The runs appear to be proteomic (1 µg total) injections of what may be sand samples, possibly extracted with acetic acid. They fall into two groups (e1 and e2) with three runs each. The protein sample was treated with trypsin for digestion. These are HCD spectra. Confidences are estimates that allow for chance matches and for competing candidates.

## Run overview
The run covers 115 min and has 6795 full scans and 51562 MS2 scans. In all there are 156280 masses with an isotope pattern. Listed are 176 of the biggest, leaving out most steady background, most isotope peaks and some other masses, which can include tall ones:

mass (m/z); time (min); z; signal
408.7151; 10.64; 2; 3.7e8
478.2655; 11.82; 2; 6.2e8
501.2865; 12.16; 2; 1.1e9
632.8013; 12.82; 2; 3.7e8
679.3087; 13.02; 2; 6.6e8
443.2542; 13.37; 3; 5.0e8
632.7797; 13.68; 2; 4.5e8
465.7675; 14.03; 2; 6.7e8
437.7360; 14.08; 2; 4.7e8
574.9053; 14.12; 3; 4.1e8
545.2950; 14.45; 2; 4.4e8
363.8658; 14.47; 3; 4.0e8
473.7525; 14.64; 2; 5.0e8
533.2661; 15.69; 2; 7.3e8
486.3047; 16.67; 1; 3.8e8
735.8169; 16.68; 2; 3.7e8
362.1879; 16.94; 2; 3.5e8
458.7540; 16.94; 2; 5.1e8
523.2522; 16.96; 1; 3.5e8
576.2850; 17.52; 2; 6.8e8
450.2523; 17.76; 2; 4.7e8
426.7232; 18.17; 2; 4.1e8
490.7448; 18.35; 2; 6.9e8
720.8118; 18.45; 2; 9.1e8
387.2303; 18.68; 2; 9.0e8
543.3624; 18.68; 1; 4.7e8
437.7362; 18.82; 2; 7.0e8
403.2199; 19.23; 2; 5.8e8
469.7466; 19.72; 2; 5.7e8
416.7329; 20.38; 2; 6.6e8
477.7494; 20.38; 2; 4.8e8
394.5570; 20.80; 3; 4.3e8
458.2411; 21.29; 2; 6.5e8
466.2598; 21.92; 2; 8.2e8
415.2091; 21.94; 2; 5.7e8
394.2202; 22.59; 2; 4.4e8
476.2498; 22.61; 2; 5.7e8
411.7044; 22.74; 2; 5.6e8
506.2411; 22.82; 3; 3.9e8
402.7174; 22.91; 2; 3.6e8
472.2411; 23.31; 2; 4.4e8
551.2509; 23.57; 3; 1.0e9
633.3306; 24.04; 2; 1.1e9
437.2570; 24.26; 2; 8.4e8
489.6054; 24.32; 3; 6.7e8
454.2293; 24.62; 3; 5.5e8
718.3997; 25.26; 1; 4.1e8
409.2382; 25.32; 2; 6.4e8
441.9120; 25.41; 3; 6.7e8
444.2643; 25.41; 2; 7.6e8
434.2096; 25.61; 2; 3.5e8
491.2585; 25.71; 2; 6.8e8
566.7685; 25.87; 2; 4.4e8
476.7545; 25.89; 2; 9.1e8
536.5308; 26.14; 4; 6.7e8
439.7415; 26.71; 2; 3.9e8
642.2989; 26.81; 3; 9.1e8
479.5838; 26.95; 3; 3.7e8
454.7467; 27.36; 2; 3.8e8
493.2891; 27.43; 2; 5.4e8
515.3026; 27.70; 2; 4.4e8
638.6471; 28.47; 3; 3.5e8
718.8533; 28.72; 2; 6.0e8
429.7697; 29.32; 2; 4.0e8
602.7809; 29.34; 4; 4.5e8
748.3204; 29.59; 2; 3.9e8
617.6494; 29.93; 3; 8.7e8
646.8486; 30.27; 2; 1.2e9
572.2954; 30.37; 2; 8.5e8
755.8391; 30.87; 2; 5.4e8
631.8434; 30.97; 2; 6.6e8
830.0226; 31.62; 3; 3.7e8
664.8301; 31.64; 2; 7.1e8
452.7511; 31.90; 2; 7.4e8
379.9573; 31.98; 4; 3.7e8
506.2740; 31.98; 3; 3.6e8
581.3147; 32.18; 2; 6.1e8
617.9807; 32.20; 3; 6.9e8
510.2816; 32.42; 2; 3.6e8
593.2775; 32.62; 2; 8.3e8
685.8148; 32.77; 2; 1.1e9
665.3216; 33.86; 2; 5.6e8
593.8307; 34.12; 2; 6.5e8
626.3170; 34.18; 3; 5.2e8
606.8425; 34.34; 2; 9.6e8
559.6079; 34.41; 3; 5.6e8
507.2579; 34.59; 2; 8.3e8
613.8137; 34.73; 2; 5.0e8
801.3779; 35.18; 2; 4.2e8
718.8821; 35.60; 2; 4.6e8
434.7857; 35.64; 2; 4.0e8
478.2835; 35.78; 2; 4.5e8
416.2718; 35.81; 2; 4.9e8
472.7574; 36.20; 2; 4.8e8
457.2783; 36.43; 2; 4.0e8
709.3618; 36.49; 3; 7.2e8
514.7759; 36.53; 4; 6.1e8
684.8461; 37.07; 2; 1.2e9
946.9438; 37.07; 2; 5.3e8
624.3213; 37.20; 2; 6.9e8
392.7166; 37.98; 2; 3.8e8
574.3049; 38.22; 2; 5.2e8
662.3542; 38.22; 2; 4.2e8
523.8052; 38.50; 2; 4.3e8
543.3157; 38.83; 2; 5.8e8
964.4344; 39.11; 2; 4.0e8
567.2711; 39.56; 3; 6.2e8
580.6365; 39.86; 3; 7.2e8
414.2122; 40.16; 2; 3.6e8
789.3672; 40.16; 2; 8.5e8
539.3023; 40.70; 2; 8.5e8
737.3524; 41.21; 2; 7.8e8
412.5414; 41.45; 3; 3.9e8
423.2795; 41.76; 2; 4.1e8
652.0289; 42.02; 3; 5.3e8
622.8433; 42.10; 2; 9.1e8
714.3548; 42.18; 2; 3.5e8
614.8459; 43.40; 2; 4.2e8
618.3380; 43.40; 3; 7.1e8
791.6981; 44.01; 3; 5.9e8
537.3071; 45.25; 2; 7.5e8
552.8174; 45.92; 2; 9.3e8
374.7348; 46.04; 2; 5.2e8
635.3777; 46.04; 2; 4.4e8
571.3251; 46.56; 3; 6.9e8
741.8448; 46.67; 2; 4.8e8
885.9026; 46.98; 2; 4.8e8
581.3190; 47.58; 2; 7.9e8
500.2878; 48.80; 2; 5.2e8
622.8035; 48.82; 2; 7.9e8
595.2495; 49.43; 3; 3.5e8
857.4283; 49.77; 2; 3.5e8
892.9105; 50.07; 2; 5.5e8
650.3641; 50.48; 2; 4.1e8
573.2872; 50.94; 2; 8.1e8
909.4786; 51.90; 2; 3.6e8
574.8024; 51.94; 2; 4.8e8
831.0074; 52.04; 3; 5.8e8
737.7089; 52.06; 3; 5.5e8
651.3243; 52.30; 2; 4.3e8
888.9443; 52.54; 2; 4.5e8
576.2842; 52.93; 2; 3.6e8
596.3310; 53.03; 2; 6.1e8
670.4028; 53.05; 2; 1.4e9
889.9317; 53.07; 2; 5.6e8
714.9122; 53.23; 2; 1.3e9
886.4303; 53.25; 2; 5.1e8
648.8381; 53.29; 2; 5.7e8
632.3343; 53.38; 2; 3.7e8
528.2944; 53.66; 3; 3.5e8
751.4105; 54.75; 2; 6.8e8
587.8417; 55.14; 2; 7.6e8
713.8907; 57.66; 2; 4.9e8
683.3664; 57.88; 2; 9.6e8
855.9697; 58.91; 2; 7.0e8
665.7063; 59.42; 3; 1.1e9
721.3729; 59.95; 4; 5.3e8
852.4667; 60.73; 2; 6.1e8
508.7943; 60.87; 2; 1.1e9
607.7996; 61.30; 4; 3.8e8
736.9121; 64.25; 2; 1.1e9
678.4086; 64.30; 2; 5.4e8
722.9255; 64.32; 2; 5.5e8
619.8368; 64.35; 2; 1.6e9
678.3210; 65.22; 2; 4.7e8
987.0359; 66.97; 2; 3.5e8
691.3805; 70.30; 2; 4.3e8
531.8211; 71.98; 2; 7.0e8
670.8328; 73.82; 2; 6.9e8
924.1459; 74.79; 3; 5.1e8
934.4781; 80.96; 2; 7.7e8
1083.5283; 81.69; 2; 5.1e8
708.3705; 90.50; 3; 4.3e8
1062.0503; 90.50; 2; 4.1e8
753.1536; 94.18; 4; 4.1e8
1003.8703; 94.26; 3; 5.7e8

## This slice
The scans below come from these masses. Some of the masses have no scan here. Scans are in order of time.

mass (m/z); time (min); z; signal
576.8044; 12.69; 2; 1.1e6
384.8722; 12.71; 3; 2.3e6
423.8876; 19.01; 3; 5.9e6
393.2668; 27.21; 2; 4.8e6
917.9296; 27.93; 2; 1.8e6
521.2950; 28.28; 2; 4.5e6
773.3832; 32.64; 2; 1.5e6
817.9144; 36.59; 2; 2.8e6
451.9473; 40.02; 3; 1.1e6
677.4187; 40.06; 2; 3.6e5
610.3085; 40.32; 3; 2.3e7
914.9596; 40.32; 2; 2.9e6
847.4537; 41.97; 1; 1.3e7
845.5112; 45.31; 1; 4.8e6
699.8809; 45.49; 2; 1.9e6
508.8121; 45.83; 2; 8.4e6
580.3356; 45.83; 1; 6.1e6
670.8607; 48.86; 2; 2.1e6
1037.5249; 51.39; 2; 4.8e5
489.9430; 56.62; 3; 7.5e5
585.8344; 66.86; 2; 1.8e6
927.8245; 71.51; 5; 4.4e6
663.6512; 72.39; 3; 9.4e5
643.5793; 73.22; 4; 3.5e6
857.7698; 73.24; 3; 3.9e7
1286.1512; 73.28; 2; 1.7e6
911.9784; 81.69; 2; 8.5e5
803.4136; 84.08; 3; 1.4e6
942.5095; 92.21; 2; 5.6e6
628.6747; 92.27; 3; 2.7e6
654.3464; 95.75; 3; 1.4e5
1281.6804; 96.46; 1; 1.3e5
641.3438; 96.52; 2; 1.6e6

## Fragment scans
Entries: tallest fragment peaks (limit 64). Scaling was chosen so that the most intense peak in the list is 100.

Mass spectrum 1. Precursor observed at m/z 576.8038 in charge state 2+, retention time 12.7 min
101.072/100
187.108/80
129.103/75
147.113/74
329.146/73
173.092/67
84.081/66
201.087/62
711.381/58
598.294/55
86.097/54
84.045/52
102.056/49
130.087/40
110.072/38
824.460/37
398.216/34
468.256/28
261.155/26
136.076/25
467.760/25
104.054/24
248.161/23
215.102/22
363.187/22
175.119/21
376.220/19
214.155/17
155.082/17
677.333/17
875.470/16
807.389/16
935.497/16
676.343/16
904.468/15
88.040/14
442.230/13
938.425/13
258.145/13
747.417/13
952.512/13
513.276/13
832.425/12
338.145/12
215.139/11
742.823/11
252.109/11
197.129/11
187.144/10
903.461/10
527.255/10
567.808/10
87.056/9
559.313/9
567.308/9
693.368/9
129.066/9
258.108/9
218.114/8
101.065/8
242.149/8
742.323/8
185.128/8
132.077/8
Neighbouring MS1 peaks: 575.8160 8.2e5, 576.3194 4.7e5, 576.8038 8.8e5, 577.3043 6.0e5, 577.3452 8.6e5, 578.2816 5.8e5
Plausible peptides:
1. AEQLLAEHNK (prob. 99%)
Assignments:
84.045: Imm-E-H2O
84.081: Imm-K-NH3
86.097: Imm-L/I
87.056: Imm-N
101.072: Imm-Q
102.056: Imm-E
110.072: Imm-H
129.103: y1-H2O
130.087: y1-NH3
147.113: y1
173.092: a2
185.128: int LA
201.087: b2
214.155: int QL-CO
242.149: int QL
252.109: int HN
258.108: int EQ
261.155: y2
329.146: b3
338.145: int AEH
398.216: y3
442.230: b4
467.760: y8-H2O^2
468.256: y8-NH3^2
527.255: y4
598.294: y5
693.368: y6-H2O
711.381: y6
824.460: y7
935.497: y8-NH3
952.512: y8

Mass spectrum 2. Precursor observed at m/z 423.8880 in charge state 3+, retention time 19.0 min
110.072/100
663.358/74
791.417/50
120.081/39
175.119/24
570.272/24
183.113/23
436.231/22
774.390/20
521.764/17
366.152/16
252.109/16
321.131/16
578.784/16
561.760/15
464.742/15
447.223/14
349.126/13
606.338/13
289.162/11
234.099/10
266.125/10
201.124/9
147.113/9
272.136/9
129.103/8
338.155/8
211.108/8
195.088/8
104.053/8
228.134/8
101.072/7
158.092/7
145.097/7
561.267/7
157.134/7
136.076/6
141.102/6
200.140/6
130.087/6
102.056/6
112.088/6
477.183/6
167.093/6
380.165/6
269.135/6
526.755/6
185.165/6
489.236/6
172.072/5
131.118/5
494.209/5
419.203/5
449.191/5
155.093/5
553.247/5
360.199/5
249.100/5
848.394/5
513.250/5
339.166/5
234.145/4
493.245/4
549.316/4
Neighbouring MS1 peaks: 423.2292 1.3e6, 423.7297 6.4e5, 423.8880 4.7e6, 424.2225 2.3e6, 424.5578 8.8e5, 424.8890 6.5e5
Plausible peptides:
1. LNGGHQGGLFNR (prob. 99%)
Assignments:
101.072: Imm-Q
110.072: Imm-H
112.088: Imm-R-NH3
120.081: Imm-F
158.092: y1-NH3
167.093: int GH-CO
172.072: int NG
175.119: y1
195.088: int GH
200.140: a2
211.108: b2-NH3
228.134: b2
252.109: int GGH
266.125: int HQ
272.136: y2-NH3
289.162: y2
366.152: int NGGH
380.165: int GGHQ
419.203: y3-NH3
436.231: y3
464.742: y8^2
513.250: y10-NH3^2
521.764: y10^2
549.316: y4
570.272: y11-NH3^2
578.784: y11^2
606.338: y5
663.358: y6
774.390: y7-NH3
791.417: y7

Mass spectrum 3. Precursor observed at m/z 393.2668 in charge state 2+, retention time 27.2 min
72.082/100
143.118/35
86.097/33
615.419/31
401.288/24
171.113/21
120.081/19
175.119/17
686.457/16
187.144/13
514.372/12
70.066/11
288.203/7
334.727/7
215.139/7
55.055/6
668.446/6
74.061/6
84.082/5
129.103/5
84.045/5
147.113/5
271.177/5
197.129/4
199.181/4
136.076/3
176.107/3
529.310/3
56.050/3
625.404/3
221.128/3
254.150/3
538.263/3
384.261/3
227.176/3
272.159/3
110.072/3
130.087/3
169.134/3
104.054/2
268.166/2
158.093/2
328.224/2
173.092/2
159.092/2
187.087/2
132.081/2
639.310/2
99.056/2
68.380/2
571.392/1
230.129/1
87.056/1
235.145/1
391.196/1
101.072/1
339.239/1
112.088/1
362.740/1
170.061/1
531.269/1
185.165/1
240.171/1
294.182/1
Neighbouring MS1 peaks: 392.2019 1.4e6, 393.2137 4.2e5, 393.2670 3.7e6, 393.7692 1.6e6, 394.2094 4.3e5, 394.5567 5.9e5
Plausible peptides:
1. VATIIIR (prob. 60%)
2. VATLILR (prob. 35%)
The sequence fits with Ile and with Leu.
Assignments (best match):
72.082: Imm-V
74.061: Imm-T
86.097: Imm-L/I
112.088: Imm-R-NH3
143.118: a2
158.093: y1-NH3
171.113: b2
173.092: int AT
175.119: y1
187.144: int TI-CO
197.129: int TI-H2O
199.181: int II-CO
215.139: int TI
227.176: int II
254.150: b3-H2O
271.177: y2-NH3
272.159: b3
288.203: y2
328.224: int TII
334.727: y6-H2O^2
384.261: p-H2O^2
401.288: y3
514.372: y4
615.419: y5
668.446: y6-H2O
686.457: y6

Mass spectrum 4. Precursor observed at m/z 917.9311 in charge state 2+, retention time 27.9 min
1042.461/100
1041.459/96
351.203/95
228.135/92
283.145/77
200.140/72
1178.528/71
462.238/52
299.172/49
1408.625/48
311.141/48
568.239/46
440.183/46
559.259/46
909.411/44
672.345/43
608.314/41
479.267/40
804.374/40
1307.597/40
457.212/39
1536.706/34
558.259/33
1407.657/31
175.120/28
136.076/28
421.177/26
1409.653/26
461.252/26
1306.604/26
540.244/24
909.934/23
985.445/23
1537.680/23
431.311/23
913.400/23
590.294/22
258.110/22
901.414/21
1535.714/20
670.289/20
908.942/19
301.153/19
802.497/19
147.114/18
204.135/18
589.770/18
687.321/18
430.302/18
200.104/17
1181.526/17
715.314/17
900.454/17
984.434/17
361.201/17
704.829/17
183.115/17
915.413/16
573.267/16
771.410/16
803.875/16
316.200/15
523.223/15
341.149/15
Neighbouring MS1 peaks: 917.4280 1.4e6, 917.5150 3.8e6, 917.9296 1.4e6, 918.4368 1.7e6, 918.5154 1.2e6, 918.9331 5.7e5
Plausible peptides:
1. NLAQTQHGATQYC(cam)WR via the M+1 peak (prob. 99%)
Assignments:
136.076: Imm-Y
175.120: y1
200.140: a2
228.135: b2
299.172: b3
301.153: int AQT
361.201: y2
589.770: y9^2
803.875: y13^2
804.374: y13^2+i
913.400: y6
984.434: y7
985.445: y7+i
1041.459: y8
1042.461: y8+i
1178.528: y9
1306.604: y10
1307.597: y10+i
1407.657: y11
1535.714: y12
1536.706: y12+i

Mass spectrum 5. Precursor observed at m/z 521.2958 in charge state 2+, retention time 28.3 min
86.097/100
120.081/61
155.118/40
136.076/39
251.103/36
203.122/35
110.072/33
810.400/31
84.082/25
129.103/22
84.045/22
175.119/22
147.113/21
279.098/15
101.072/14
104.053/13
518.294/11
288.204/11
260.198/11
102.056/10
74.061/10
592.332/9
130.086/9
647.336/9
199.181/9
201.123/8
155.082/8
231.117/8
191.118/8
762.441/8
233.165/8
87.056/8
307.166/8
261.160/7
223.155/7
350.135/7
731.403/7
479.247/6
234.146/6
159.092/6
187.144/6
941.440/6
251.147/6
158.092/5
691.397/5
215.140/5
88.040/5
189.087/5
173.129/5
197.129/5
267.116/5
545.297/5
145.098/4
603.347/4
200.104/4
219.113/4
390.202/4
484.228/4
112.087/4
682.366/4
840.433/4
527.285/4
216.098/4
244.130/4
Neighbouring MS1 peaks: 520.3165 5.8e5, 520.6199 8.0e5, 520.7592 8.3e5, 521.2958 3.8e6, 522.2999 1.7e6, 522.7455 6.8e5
Plausible peptides: unknown

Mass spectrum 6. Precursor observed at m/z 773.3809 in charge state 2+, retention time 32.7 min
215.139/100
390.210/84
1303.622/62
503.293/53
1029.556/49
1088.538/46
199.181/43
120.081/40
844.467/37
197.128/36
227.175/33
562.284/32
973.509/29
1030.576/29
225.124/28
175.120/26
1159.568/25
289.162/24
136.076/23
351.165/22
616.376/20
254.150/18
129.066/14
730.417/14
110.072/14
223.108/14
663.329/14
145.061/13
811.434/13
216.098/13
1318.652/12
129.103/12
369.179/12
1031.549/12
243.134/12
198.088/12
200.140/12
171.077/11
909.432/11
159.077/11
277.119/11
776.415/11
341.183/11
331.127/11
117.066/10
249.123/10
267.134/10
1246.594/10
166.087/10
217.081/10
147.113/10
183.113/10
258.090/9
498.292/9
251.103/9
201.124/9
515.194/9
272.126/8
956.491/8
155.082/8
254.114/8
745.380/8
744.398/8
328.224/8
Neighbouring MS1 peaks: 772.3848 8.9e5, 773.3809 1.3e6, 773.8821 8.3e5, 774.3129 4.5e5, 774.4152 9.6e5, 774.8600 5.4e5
Plausible peptides:
1. EIGSADENNLITNR (prob. 99%)
Assignments:
117.066: int GS-CO
145.061: int GS
159.077: int SA
175.120: y1
198.088: int TN-H2O
199.181: int LI-CO
215.139: a2
216.098: int TN
225.124: b2-H2O
227.175: int LI
243.134: b2
289.162: y2
328.224: int LIT
331.127: int GSAD
369.179: b4-H2O
390.210: y3
503.293: y4
616.376: y5
730.417: y6
844.467: y7
956.491: y8-NH3
973.509: y8
1088.538: y9
1159.568: y10
1246.594: y11
1303.622: y12

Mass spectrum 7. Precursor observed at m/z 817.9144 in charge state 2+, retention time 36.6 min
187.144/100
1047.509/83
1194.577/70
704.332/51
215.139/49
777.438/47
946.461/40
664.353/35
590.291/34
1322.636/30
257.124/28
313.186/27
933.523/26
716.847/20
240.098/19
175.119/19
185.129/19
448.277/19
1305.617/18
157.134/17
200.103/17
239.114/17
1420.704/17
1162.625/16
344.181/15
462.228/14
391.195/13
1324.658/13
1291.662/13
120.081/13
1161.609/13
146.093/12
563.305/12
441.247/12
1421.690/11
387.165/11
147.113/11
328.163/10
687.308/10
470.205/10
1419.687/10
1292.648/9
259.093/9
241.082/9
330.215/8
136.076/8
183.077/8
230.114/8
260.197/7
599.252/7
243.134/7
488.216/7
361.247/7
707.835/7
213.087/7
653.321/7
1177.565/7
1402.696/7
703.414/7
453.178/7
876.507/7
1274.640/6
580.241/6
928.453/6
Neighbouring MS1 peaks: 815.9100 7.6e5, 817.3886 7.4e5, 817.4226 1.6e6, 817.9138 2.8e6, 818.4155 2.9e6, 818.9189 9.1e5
Plausible peptides:
1. LAQQFTELNGAASER (prob. 99%)
Assignments:
120.081: Imm-F
157.134: a2
175.119: y1
185.129: b2
200.103: int AQ
215.139: int EL-CO
230.114: int AAS
243.134: int EL
257.124: int QQ
313.186: b3
328.163: int AQQ
344.181: int TEL
391.195: y3
441.247: b4
462.228: y4
590.291: y6
687.308: y7-NH3
704.332: y7
716.847: y13-H2O^2
928.453: y9-H2O
946.461: y9
1047.509: y10
1194.577: y11
1305.617: y12-NH3
1322.636: y12

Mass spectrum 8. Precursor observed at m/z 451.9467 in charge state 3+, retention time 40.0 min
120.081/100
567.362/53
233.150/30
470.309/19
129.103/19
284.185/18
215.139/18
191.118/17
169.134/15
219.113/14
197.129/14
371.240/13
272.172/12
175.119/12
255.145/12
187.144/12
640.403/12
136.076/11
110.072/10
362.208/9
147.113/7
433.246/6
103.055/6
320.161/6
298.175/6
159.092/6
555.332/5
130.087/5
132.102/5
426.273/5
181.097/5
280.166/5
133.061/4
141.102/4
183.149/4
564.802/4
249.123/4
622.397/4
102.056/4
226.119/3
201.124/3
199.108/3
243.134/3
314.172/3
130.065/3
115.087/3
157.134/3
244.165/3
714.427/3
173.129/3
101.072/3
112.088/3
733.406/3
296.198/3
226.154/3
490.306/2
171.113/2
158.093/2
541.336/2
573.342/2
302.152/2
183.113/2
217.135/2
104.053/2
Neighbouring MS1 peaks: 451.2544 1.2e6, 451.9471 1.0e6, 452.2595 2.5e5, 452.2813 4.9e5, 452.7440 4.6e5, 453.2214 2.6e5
Plausible peptides:
1. TLKPTVFPVVPR (prob. 99%)
Assignments:
112.088: Imm-R-NH3
120.081: Imm-F
158.093: y1-NH3
171.113: int PT-CO
173.129: int TV-CO
175.119: y1
181.097: int PT-H2O
183.113: int TV-H2O
187.144: a2
197.129: b2-H2O
199.108: int PT
201.124: int TV
215.139: b2
226.154: int KP
255.145: y2-NH3
272.172: y2
280.166: int PTV-H2O
284.185: y5^2
296.198: int PVV
298.175: int PTV
371.240: y3
426.273: int KPTV
470.309: y4
541.336: b5
567.362: y5
622.397: b6-H2O
640.403: b6
714.427: y6

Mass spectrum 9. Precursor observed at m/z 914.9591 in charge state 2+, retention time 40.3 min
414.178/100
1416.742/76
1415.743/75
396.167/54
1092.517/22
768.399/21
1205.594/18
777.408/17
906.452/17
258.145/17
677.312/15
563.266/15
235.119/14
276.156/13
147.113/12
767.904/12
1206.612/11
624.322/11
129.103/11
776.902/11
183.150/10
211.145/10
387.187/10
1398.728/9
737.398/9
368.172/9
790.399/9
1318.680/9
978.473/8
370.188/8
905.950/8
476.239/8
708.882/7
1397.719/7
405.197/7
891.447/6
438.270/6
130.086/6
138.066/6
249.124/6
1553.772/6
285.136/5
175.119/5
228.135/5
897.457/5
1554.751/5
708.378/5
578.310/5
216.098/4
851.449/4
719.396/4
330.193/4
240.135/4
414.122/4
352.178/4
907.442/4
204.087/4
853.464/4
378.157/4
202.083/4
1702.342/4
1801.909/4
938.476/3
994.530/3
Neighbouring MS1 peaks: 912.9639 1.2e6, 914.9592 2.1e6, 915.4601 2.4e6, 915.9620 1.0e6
Plausible peptides:
1. EFHPLLNSTLNSAEEK (prob. 99%)
Assignments:
129.103: y1-H2O
130.086: y1-NH3
147.113: y1
183.150: int PL-CO
202.083: int NS
211.145: int PL
228.135: int LN
235.119: int HP
249.124: a2
258.145: y2-H2O
276.156: y2
285.136: int FH
387.187: y3-H2O
396.167: b3-H2O
405.197: y3
414.178: b3
438.270: int PLLN
476.239: y4
563.266: y5
624.322: b5
677.312: y6
708.378: y13^2
708.882: y13^2+i
719.396: b6-H2O
737.398: b6
767.904: y14-H2O^2
768.399: y14-NH3^2
776.902: y14^2
777.408: y14^2+i
790.399: y7
851.449: b7
891.447: y8
905.950: p-H2O^2
906.452: p-NH3^2
938.476: b8
978.473: y9
1092.517: y10
1205.594: y11
1318.680: y12
1397.719: y13-H2O
1398.728: y13-NH3
1415.743: y13
1416.742: y13+i
1553.772: b14

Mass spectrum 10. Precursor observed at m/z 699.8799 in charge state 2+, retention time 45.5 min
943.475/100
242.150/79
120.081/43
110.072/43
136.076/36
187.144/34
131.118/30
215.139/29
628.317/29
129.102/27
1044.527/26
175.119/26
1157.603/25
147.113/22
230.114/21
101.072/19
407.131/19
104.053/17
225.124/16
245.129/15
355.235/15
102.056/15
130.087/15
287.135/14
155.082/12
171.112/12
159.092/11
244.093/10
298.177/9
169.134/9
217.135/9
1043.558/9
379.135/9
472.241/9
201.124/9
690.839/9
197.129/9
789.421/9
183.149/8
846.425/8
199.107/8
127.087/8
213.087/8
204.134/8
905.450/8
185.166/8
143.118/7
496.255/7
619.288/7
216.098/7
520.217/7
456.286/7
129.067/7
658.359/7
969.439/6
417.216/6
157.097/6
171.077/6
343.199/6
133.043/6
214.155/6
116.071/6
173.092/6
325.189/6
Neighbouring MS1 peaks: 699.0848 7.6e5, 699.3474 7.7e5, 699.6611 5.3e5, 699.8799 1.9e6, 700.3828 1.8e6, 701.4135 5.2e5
Plausible peptides:
1. LQLTPFAPNGGAGR (prob. 99%)
Assignments:
101.072: Imm-Q
120.081: Imm-F
175.119: y1
214.155: a2
225.124: b2-NH3
242.150: b2
325.189: int QLT-H2O
343.199: int QLT
355.235: b3
417.216: y5
456.286: b4
472.241: y10^2
628.317: y7
846.425: y9
943.475: y10
1044.527: y11
1157.603: y12

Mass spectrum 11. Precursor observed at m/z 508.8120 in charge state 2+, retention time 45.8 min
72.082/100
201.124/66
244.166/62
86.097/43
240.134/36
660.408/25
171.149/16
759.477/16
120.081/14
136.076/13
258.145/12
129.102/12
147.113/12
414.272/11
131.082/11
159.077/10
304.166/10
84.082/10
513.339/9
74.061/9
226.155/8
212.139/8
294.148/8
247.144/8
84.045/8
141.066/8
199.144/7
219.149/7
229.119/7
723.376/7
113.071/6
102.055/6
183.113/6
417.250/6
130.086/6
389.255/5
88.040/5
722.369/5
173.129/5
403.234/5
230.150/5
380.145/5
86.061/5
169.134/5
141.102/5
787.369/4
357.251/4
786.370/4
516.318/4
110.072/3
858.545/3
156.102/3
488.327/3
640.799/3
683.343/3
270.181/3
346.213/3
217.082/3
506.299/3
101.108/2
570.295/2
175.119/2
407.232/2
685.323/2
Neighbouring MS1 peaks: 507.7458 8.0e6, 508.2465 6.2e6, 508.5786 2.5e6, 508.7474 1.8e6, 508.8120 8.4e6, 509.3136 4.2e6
Plausible peptides:
1. GTVVFVGLPK (prob. 99%)
Assignments:
72.082: Imm-V
74.061: Imm-T
84.082: Imm-K-NH3
86.097: Imm-L/I
101.108: Imm-K
120.081: Imm-F
129.102: y1-H2O
130.086: y1-NH3
131.082: a2
141.066: b2-H2O
147.113: y1
159.077: b2
171.149: int VV-CO
173.129: int TV-CO
183.113: int TV-H2O
199.144: int VV
201.124: int TV
219.149: int VF-CO
226.155: y2-H2O
230.150: a3
240.134: b3-H2O
244.166: y2
247.144: int VF
258.145: b3
270.181: int VGL
304.166: int FVG
346.213: int VVF
357.251: y3
403.234: int VFVG
414.272: y4
417.250: int FVGL
513.339: y5
660.408: y6
759.477: y7
858.545: y8

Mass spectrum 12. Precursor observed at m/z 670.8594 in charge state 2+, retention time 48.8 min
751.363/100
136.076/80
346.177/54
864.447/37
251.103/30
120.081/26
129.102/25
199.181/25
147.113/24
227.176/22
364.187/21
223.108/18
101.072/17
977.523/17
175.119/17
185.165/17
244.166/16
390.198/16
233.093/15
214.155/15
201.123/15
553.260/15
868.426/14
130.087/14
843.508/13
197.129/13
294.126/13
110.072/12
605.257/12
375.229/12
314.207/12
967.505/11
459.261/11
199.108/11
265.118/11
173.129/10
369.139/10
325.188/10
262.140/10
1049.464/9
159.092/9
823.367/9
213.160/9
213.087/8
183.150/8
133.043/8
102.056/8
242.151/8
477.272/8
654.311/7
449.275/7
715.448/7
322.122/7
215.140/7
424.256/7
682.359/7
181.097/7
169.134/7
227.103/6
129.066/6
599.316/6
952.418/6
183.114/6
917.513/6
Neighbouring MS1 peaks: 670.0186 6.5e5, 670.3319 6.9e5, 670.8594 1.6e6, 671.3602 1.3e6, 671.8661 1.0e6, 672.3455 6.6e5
Plausible peptides:
1. YSIILPTYNEK (prob. 99%)
Assignments:
102.056: Imm-E
129.102: y1-H2O
130.087: y1-NH3
136.076: Imm-Y
147.113: y1
173.129: int SI-CO
181.097: int PT-H2O
183.114: int SI-H2O
199.108: int PT
199.181: int II-CO
201.123: int SI
223.108: a2
227.176: int II
233.093: b2-H2O
251.103: b2
265.118: int TY
314.207: int SII
346.177: b3-H2O
364.187: b3
390.198: y3
449.275: a4
459.261: b4-H2O
477.272: b4
553.260: y4
605.257: int PTYNE
654.311: y5
751.363: y6
864.447: y7
977.523: y8

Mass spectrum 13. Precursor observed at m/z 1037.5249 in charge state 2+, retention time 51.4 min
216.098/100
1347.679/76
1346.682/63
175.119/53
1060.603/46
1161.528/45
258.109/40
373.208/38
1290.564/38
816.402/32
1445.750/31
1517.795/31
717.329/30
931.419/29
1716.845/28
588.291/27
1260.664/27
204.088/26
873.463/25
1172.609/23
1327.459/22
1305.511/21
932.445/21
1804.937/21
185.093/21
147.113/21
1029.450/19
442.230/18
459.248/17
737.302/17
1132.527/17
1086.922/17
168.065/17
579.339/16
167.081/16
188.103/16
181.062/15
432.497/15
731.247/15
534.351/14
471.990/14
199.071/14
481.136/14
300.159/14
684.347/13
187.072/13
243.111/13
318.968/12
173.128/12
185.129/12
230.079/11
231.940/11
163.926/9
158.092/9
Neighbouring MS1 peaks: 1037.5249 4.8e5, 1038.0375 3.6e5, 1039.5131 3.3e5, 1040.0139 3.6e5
Plausible peptides:
1. GEAGELAVSSGEIATGALSPEK via the M+1 peak (prob. 90%)
Assignments:
147.113: y1
187.072: b2
258.109: b3
373.208: y3
442.230: y4-H2O
873.463: y9
1172.609: y12
1346.682: y14
1347.679: y14+i
1445.750: y15

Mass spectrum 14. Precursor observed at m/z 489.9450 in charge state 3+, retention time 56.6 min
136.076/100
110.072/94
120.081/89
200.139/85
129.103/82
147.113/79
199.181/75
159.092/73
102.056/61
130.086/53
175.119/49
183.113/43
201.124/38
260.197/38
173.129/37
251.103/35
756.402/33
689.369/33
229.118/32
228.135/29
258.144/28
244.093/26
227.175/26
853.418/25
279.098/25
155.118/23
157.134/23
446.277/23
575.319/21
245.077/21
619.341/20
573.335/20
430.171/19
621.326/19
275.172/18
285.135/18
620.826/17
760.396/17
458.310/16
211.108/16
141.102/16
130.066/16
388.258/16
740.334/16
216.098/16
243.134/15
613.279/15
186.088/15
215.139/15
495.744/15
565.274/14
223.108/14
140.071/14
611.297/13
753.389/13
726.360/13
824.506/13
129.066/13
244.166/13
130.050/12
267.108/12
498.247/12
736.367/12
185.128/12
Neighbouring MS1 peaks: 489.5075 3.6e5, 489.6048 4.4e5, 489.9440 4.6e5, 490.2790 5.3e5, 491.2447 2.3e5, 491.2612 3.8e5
Plausible peptides:
1. NLESSISHLVLQK (prob. 99%)
Assignments:
102.056: Imm-E
110.072: Imm-H
129.103: y1-H2O
130.086: y1-NH3
147.113: y1
200.139: a2
211.108: b2-NH3
228.135: b2
244.166: y4^2
258.144: y2-NH3
275.172: y2
388.258: y3
824.506: y7

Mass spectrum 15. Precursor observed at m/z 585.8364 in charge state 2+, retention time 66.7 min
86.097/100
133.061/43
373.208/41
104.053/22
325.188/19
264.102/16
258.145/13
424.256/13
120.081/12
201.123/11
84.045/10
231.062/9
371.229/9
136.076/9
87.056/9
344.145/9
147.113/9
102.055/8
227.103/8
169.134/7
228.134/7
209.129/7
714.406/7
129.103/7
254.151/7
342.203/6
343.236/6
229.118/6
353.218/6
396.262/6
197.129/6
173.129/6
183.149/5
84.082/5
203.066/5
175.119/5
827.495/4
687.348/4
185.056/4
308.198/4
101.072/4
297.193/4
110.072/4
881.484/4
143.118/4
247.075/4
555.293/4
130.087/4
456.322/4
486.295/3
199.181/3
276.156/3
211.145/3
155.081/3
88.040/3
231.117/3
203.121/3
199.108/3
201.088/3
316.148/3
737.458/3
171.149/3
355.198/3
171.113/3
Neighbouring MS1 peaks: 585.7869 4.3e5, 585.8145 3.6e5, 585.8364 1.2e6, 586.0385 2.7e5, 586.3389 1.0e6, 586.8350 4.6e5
Plausible peptides:
1. ISLGLPVGAVMN (prob. 98%)
Assignments:
86.097: Imm-L/I
87.056: Imm-N
104.053: Imm-M
133.061: y1
173.129: a2
201.123: b2
228.134: int VGA
247.075: y2-NH3
254.151: int PVG
258.145: int SLG
264.102: y2
325.188: int PVGA
343.236: a4
353.218: b4-H2O
371.229: b4
424.256: int PVGAV
555.293: int PVGAVM
687.348: y7
737.458: b8

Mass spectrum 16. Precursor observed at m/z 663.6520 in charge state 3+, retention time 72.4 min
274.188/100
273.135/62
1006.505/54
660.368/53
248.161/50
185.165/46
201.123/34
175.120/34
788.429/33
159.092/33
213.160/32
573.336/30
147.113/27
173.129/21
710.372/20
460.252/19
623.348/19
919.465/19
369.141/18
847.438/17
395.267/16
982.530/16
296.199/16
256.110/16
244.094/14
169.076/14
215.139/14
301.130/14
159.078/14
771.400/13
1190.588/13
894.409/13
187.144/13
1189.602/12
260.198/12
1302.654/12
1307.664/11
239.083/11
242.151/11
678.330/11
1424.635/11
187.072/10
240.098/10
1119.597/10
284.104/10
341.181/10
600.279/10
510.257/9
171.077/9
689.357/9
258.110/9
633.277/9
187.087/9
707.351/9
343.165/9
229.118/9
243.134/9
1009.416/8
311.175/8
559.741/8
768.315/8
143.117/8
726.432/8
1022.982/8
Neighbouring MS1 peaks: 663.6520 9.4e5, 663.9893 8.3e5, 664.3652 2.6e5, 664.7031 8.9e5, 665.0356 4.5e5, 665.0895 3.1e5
Plausible peptides:
1. NWEEQIDNLHSLFDTK (prob. 99%)
Assignments:
147.113: y1
159.092: Imm-W
248.161: y2
273.135: a2
284.104: b2-NH3
301.130: b2
343.165: int IDN
510.257: y4
623.348: y5
707.351: y12-NH3^2
710.372: y6
847.438: y7
1189.602: y10
1302.654: y11

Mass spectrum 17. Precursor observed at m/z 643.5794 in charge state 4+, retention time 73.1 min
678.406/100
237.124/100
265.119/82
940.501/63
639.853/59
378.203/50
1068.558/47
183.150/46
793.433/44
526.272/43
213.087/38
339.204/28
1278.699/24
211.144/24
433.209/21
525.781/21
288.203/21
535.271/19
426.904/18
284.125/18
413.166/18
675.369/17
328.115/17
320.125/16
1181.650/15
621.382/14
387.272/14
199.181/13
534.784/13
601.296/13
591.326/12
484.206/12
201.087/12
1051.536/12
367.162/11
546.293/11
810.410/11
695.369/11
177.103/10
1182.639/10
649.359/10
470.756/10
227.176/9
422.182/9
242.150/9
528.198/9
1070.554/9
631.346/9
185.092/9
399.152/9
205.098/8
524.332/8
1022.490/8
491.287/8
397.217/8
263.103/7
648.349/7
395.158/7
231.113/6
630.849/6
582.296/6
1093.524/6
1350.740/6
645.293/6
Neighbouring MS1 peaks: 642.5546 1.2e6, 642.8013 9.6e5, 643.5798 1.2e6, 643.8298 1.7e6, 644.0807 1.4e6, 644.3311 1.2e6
Plausible peptides:
1. TYLLGFDPDAEAPLQFDGPHVIR (prob. 99%)
Assignments:
177.103: int GF-CO
183.150: int PL-CO
185.092: int DP-CO
199.181: int LL-CO
201.087: int AE
205.098: int GF
211.144: int PL
213.087: int DP
227.176: int LL
237.124: a2
242.150: int LQ
263.103: int FD
265.119: b2
284.125: int PDA
288.203: y2
320.125: int GFD
328.115: int DPD
339.204: int PLQ
378.203: b3
387.272: y3
397.217: y7^2
399.152: int DPDA
413.166: int PDAE
426.904: y11^3
433.209: int LGFD
470.756: y8^2
484.206: int PDAEA
491.287: b4
524.332: y4
525.781: y9-H2O^2
526.272: y9-NH3^2
534.784: y9^2
591.326: y10^2
601.296: int PLQFD
621.382: y5
630.849: y11-H2O^2
631.346: y11-H2O^2+i
639.853: y11^2
675.369: y12^2
678.406: y6
793.433: y7
810.410: b7
940.501: y8
1022.490: b9
1051.536: y9-NH3
1068.558: y9
1093.524: b10
1181.650: y10
1278.699: y11

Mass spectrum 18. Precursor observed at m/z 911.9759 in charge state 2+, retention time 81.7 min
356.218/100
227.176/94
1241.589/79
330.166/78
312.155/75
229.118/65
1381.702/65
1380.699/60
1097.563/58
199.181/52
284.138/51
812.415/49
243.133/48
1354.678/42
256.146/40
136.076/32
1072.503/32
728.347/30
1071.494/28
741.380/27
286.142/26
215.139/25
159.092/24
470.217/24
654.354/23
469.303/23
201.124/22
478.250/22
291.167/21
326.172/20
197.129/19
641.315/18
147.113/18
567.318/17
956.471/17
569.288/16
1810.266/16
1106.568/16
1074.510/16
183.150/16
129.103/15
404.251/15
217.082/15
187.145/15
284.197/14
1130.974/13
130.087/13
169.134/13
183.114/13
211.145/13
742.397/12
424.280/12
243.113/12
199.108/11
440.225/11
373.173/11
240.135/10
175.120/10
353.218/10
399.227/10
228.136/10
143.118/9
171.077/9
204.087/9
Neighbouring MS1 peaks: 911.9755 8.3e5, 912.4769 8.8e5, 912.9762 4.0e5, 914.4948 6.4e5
Plausible peptides:
1. LDTLPWWVASSYLSGK (prob. 99%)
Assignments:
129.103: y1-H2O
130.087: y1-NH3
136.076: Imm-Y
147.113: y1
159.092: Imm-W
201.124: a2
229.118: b2
291.167: y3
312.155: b3-H2O
330.166: b3
404.251: y4
470.217: int PWW
567.318: y5
569.288: int PWWV
741.380: y7
812.415: y8
1097.563: y10
1380.699: y12
1381.702: y12+i

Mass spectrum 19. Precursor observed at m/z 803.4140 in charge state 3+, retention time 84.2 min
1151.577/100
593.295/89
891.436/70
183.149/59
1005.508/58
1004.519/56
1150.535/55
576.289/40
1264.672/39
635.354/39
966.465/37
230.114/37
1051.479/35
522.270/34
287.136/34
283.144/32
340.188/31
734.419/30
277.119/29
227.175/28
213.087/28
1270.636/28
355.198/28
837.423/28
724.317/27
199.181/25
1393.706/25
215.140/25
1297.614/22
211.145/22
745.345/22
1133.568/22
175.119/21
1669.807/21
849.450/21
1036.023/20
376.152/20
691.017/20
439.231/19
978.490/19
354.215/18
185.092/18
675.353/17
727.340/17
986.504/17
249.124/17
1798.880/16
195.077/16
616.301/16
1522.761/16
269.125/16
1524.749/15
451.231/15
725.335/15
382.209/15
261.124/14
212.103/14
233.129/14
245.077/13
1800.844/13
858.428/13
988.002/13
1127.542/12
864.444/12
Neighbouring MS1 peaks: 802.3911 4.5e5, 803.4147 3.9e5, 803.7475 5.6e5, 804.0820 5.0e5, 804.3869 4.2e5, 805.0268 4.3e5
Plausible peptides:
1. QTGIPIEFEEIFLSEVHYTR (prob. 99%)
Assignments:
175.119: y1
212.103: b2-H2O
213.087: b2-NH3
230.114: b2
269.125: b3-H2O
287.136: b3
340.188: int PIE
382.209: b4-H2O
439.231: y3
576.289: y4
616.301: int PIEFE
675.353: y5
745.345: int PIEFEE
891.436: y7
986.504: y8-H2O
1004.519: y8
1133.568: y9-H2O
1151.577: y9
1264.672: y10
1393.706: y11
1522.761: y12
1798.880: y14
Looks chimeric with: DVVHALVDEGDFFEIMPDYAK, 3+, precursor 804.05. Ions: b4 451.231, b5 522.270, y5 593.295, b6 635.354, b7 734.419, y7 837.423, b8 849.450, y8 966.465, b9 978.490, b11 1150.535, b12 1297.614

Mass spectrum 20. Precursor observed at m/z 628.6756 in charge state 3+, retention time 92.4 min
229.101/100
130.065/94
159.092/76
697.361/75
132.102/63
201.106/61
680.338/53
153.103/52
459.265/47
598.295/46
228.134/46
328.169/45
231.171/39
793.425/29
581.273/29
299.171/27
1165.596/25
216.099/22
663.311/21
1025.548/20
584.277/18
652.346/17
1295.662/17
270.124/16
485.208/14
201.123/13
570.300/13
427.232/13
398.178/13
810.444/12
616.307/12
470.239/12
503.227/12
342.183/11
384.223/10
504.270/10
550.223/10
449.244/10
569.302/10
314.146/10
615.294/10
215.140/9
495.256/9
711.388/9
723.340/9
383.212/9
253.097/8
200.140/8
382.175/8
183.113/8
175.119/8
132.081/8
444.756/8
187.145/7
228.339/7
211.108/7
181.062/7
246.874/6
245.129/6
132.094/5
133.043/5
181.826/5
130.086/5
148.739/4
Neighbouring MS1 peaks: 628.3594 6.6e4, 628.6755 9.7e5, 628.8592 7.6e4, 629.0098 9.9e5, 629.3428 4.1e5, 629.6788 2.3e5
Plausible peptides:
1. INAQGNVLSQWTLPMVL (prob. 99%)
Assignments:
132.102: y1
159.092: Imm-W
183.113: int LS-H2O
187.145: int TL-CO
200.140: a2
201.106: int PM-CO
201.123: int LS
211.108: b2-NH3
215.140: int TL
216.099: int SQ
228.134: b2
229.101: int PM
231.171: y2
299.171: b3
314.146: int NAQ
328.169: int PMV
342.183: int LPM
384.223: int GNVL
427.232: b4
459.265: y4
503.227: int SQWT
570.300: a6
581.273: b6-NH3
598.295: b6
680.338: b7-NH3
697.361: b7
793.425: b8-NH3
810.444: b8
1025.548: b10

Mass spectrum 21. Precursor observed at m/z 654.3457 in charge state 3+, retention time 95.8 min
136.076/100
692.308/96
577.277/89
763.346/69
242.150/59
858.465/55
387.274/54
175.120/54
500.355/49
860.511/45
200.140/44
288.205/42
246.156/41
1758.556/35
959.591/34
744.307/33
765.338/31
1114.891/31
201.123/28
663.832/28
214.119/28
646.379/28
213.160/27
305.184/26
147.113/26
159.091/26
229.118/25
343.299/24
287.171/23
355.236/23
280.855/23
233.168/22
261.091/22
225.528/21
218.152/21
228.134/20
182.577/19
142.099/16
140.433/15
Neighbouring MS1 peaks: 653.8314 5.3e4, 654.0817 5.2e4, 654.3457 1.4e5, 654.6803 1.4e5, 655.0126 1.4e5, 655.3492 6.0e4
Plausible peptides:
1. IQLLDQFLNIADAMEAR (prob. 99%)
Assignments:
175.120: y1
242.150: b2
246.156: y2
355.236: b3
577.277: y5
692.308: y6
763.346: y7
858.465: b7

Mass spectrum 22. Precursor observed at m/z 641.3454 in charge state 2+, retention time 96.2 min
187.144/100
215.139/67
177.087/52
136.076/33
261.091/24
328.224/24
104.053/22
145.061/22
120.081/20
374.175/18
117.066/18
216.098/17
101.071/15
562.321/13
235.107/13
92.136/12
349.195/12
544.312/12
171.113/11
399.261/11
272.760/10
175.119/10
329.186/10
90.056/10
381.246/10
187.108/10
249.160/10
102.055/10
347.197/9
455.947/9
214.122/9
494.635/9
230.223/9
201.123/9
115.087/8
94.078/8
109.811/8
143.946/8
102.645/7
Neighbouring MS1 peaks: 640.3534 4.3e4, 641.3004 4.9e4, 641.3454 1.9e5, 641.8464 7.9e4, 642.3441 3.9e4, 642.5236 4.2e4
Plausible peptides:
1. TLLAYIMELGSA (prob. 99%)
Assignments:
90.056: y1
102.055: Imm-E
104.053: Imm-M
117.066: int GS-CO
136.076: Imm-Y
145.061: int GS
171.113: int LG
177.087: y2
187.144: a2
215.139: b2
216.098: y3-H2O
235.107: int AY
261.091: int ME
328.224: b3
329.186: y4-H2O
347.197: y4
374.175: int IME
381.246: b4-H2O
399.261: b4
544.312: b5-H2O
562.321: b5

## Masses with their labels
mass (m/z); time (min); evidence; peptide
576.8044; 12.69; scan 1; AEQLLAEHNK
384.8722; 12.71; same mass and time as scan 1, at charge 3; AEQLLAEHNK
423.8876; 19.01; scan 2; LNGGHQGGLFNR
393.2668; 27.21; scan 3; VATIIIR (I or L uncertain)
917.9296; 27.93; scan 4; NLAQTQHGATQYC(cam)WR via the M+1 peak
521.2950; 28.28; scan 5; unassigned
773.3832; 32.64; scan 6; EIGSADENNLITNR
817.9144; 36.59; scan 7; LAQQFTELNGAASER
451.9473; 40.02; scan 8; TLKPTVFPVVPR
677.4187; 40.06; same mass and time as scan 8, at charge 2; TLKPTVFPVVPR
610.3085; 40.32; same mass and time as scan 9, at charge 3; EFHPLLNSTLNSAEEK
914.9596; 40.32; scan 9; EFHPLLNSTLNSAEEK
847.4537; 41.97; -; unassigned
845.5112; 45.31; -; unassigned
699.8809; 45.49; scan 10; LQLTPFAPNGGAGR
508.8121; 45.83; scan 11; GTVVFVGLPK
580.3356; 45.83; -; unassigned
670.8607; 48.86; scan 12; YSIILPTYNEK
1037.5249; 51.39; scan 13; GEAGELAVSSGEIATGALSPEK via the M+1 peak
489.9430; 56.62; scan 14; NLESSISHLVLQK
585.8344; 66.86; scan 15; ISLGLPVGAVMN
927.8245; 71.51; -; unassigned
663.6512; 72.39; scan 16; NWEEQIDNLHSLFDTK
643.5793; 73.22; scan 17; TYLLGFDPDAEAPLQFDGPHVIR
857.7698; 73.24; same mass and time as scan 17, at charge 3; TYLLGFDPDAEAPLQFDGPHVIR
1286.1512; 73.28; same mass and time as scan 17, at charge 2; TYLLGFDPDAEAPLQFDGPHVIR
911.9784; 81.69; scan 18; LDTLPWWVASSYLSGK
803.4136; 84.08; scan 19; QTGIPIEFEEIFLSEVHYTR
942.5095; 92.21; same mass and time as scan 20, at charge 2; INAQGNVLSQWTLPMVL
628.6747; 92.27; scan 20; INAQGNVLSQWTLPMVL
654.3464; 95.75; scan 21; IQLLDQFLNIADAMEAR
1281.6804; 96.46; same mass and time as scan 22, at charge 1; TLLAYIMELGSA
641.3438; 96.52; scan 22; TLLAYIMELGSA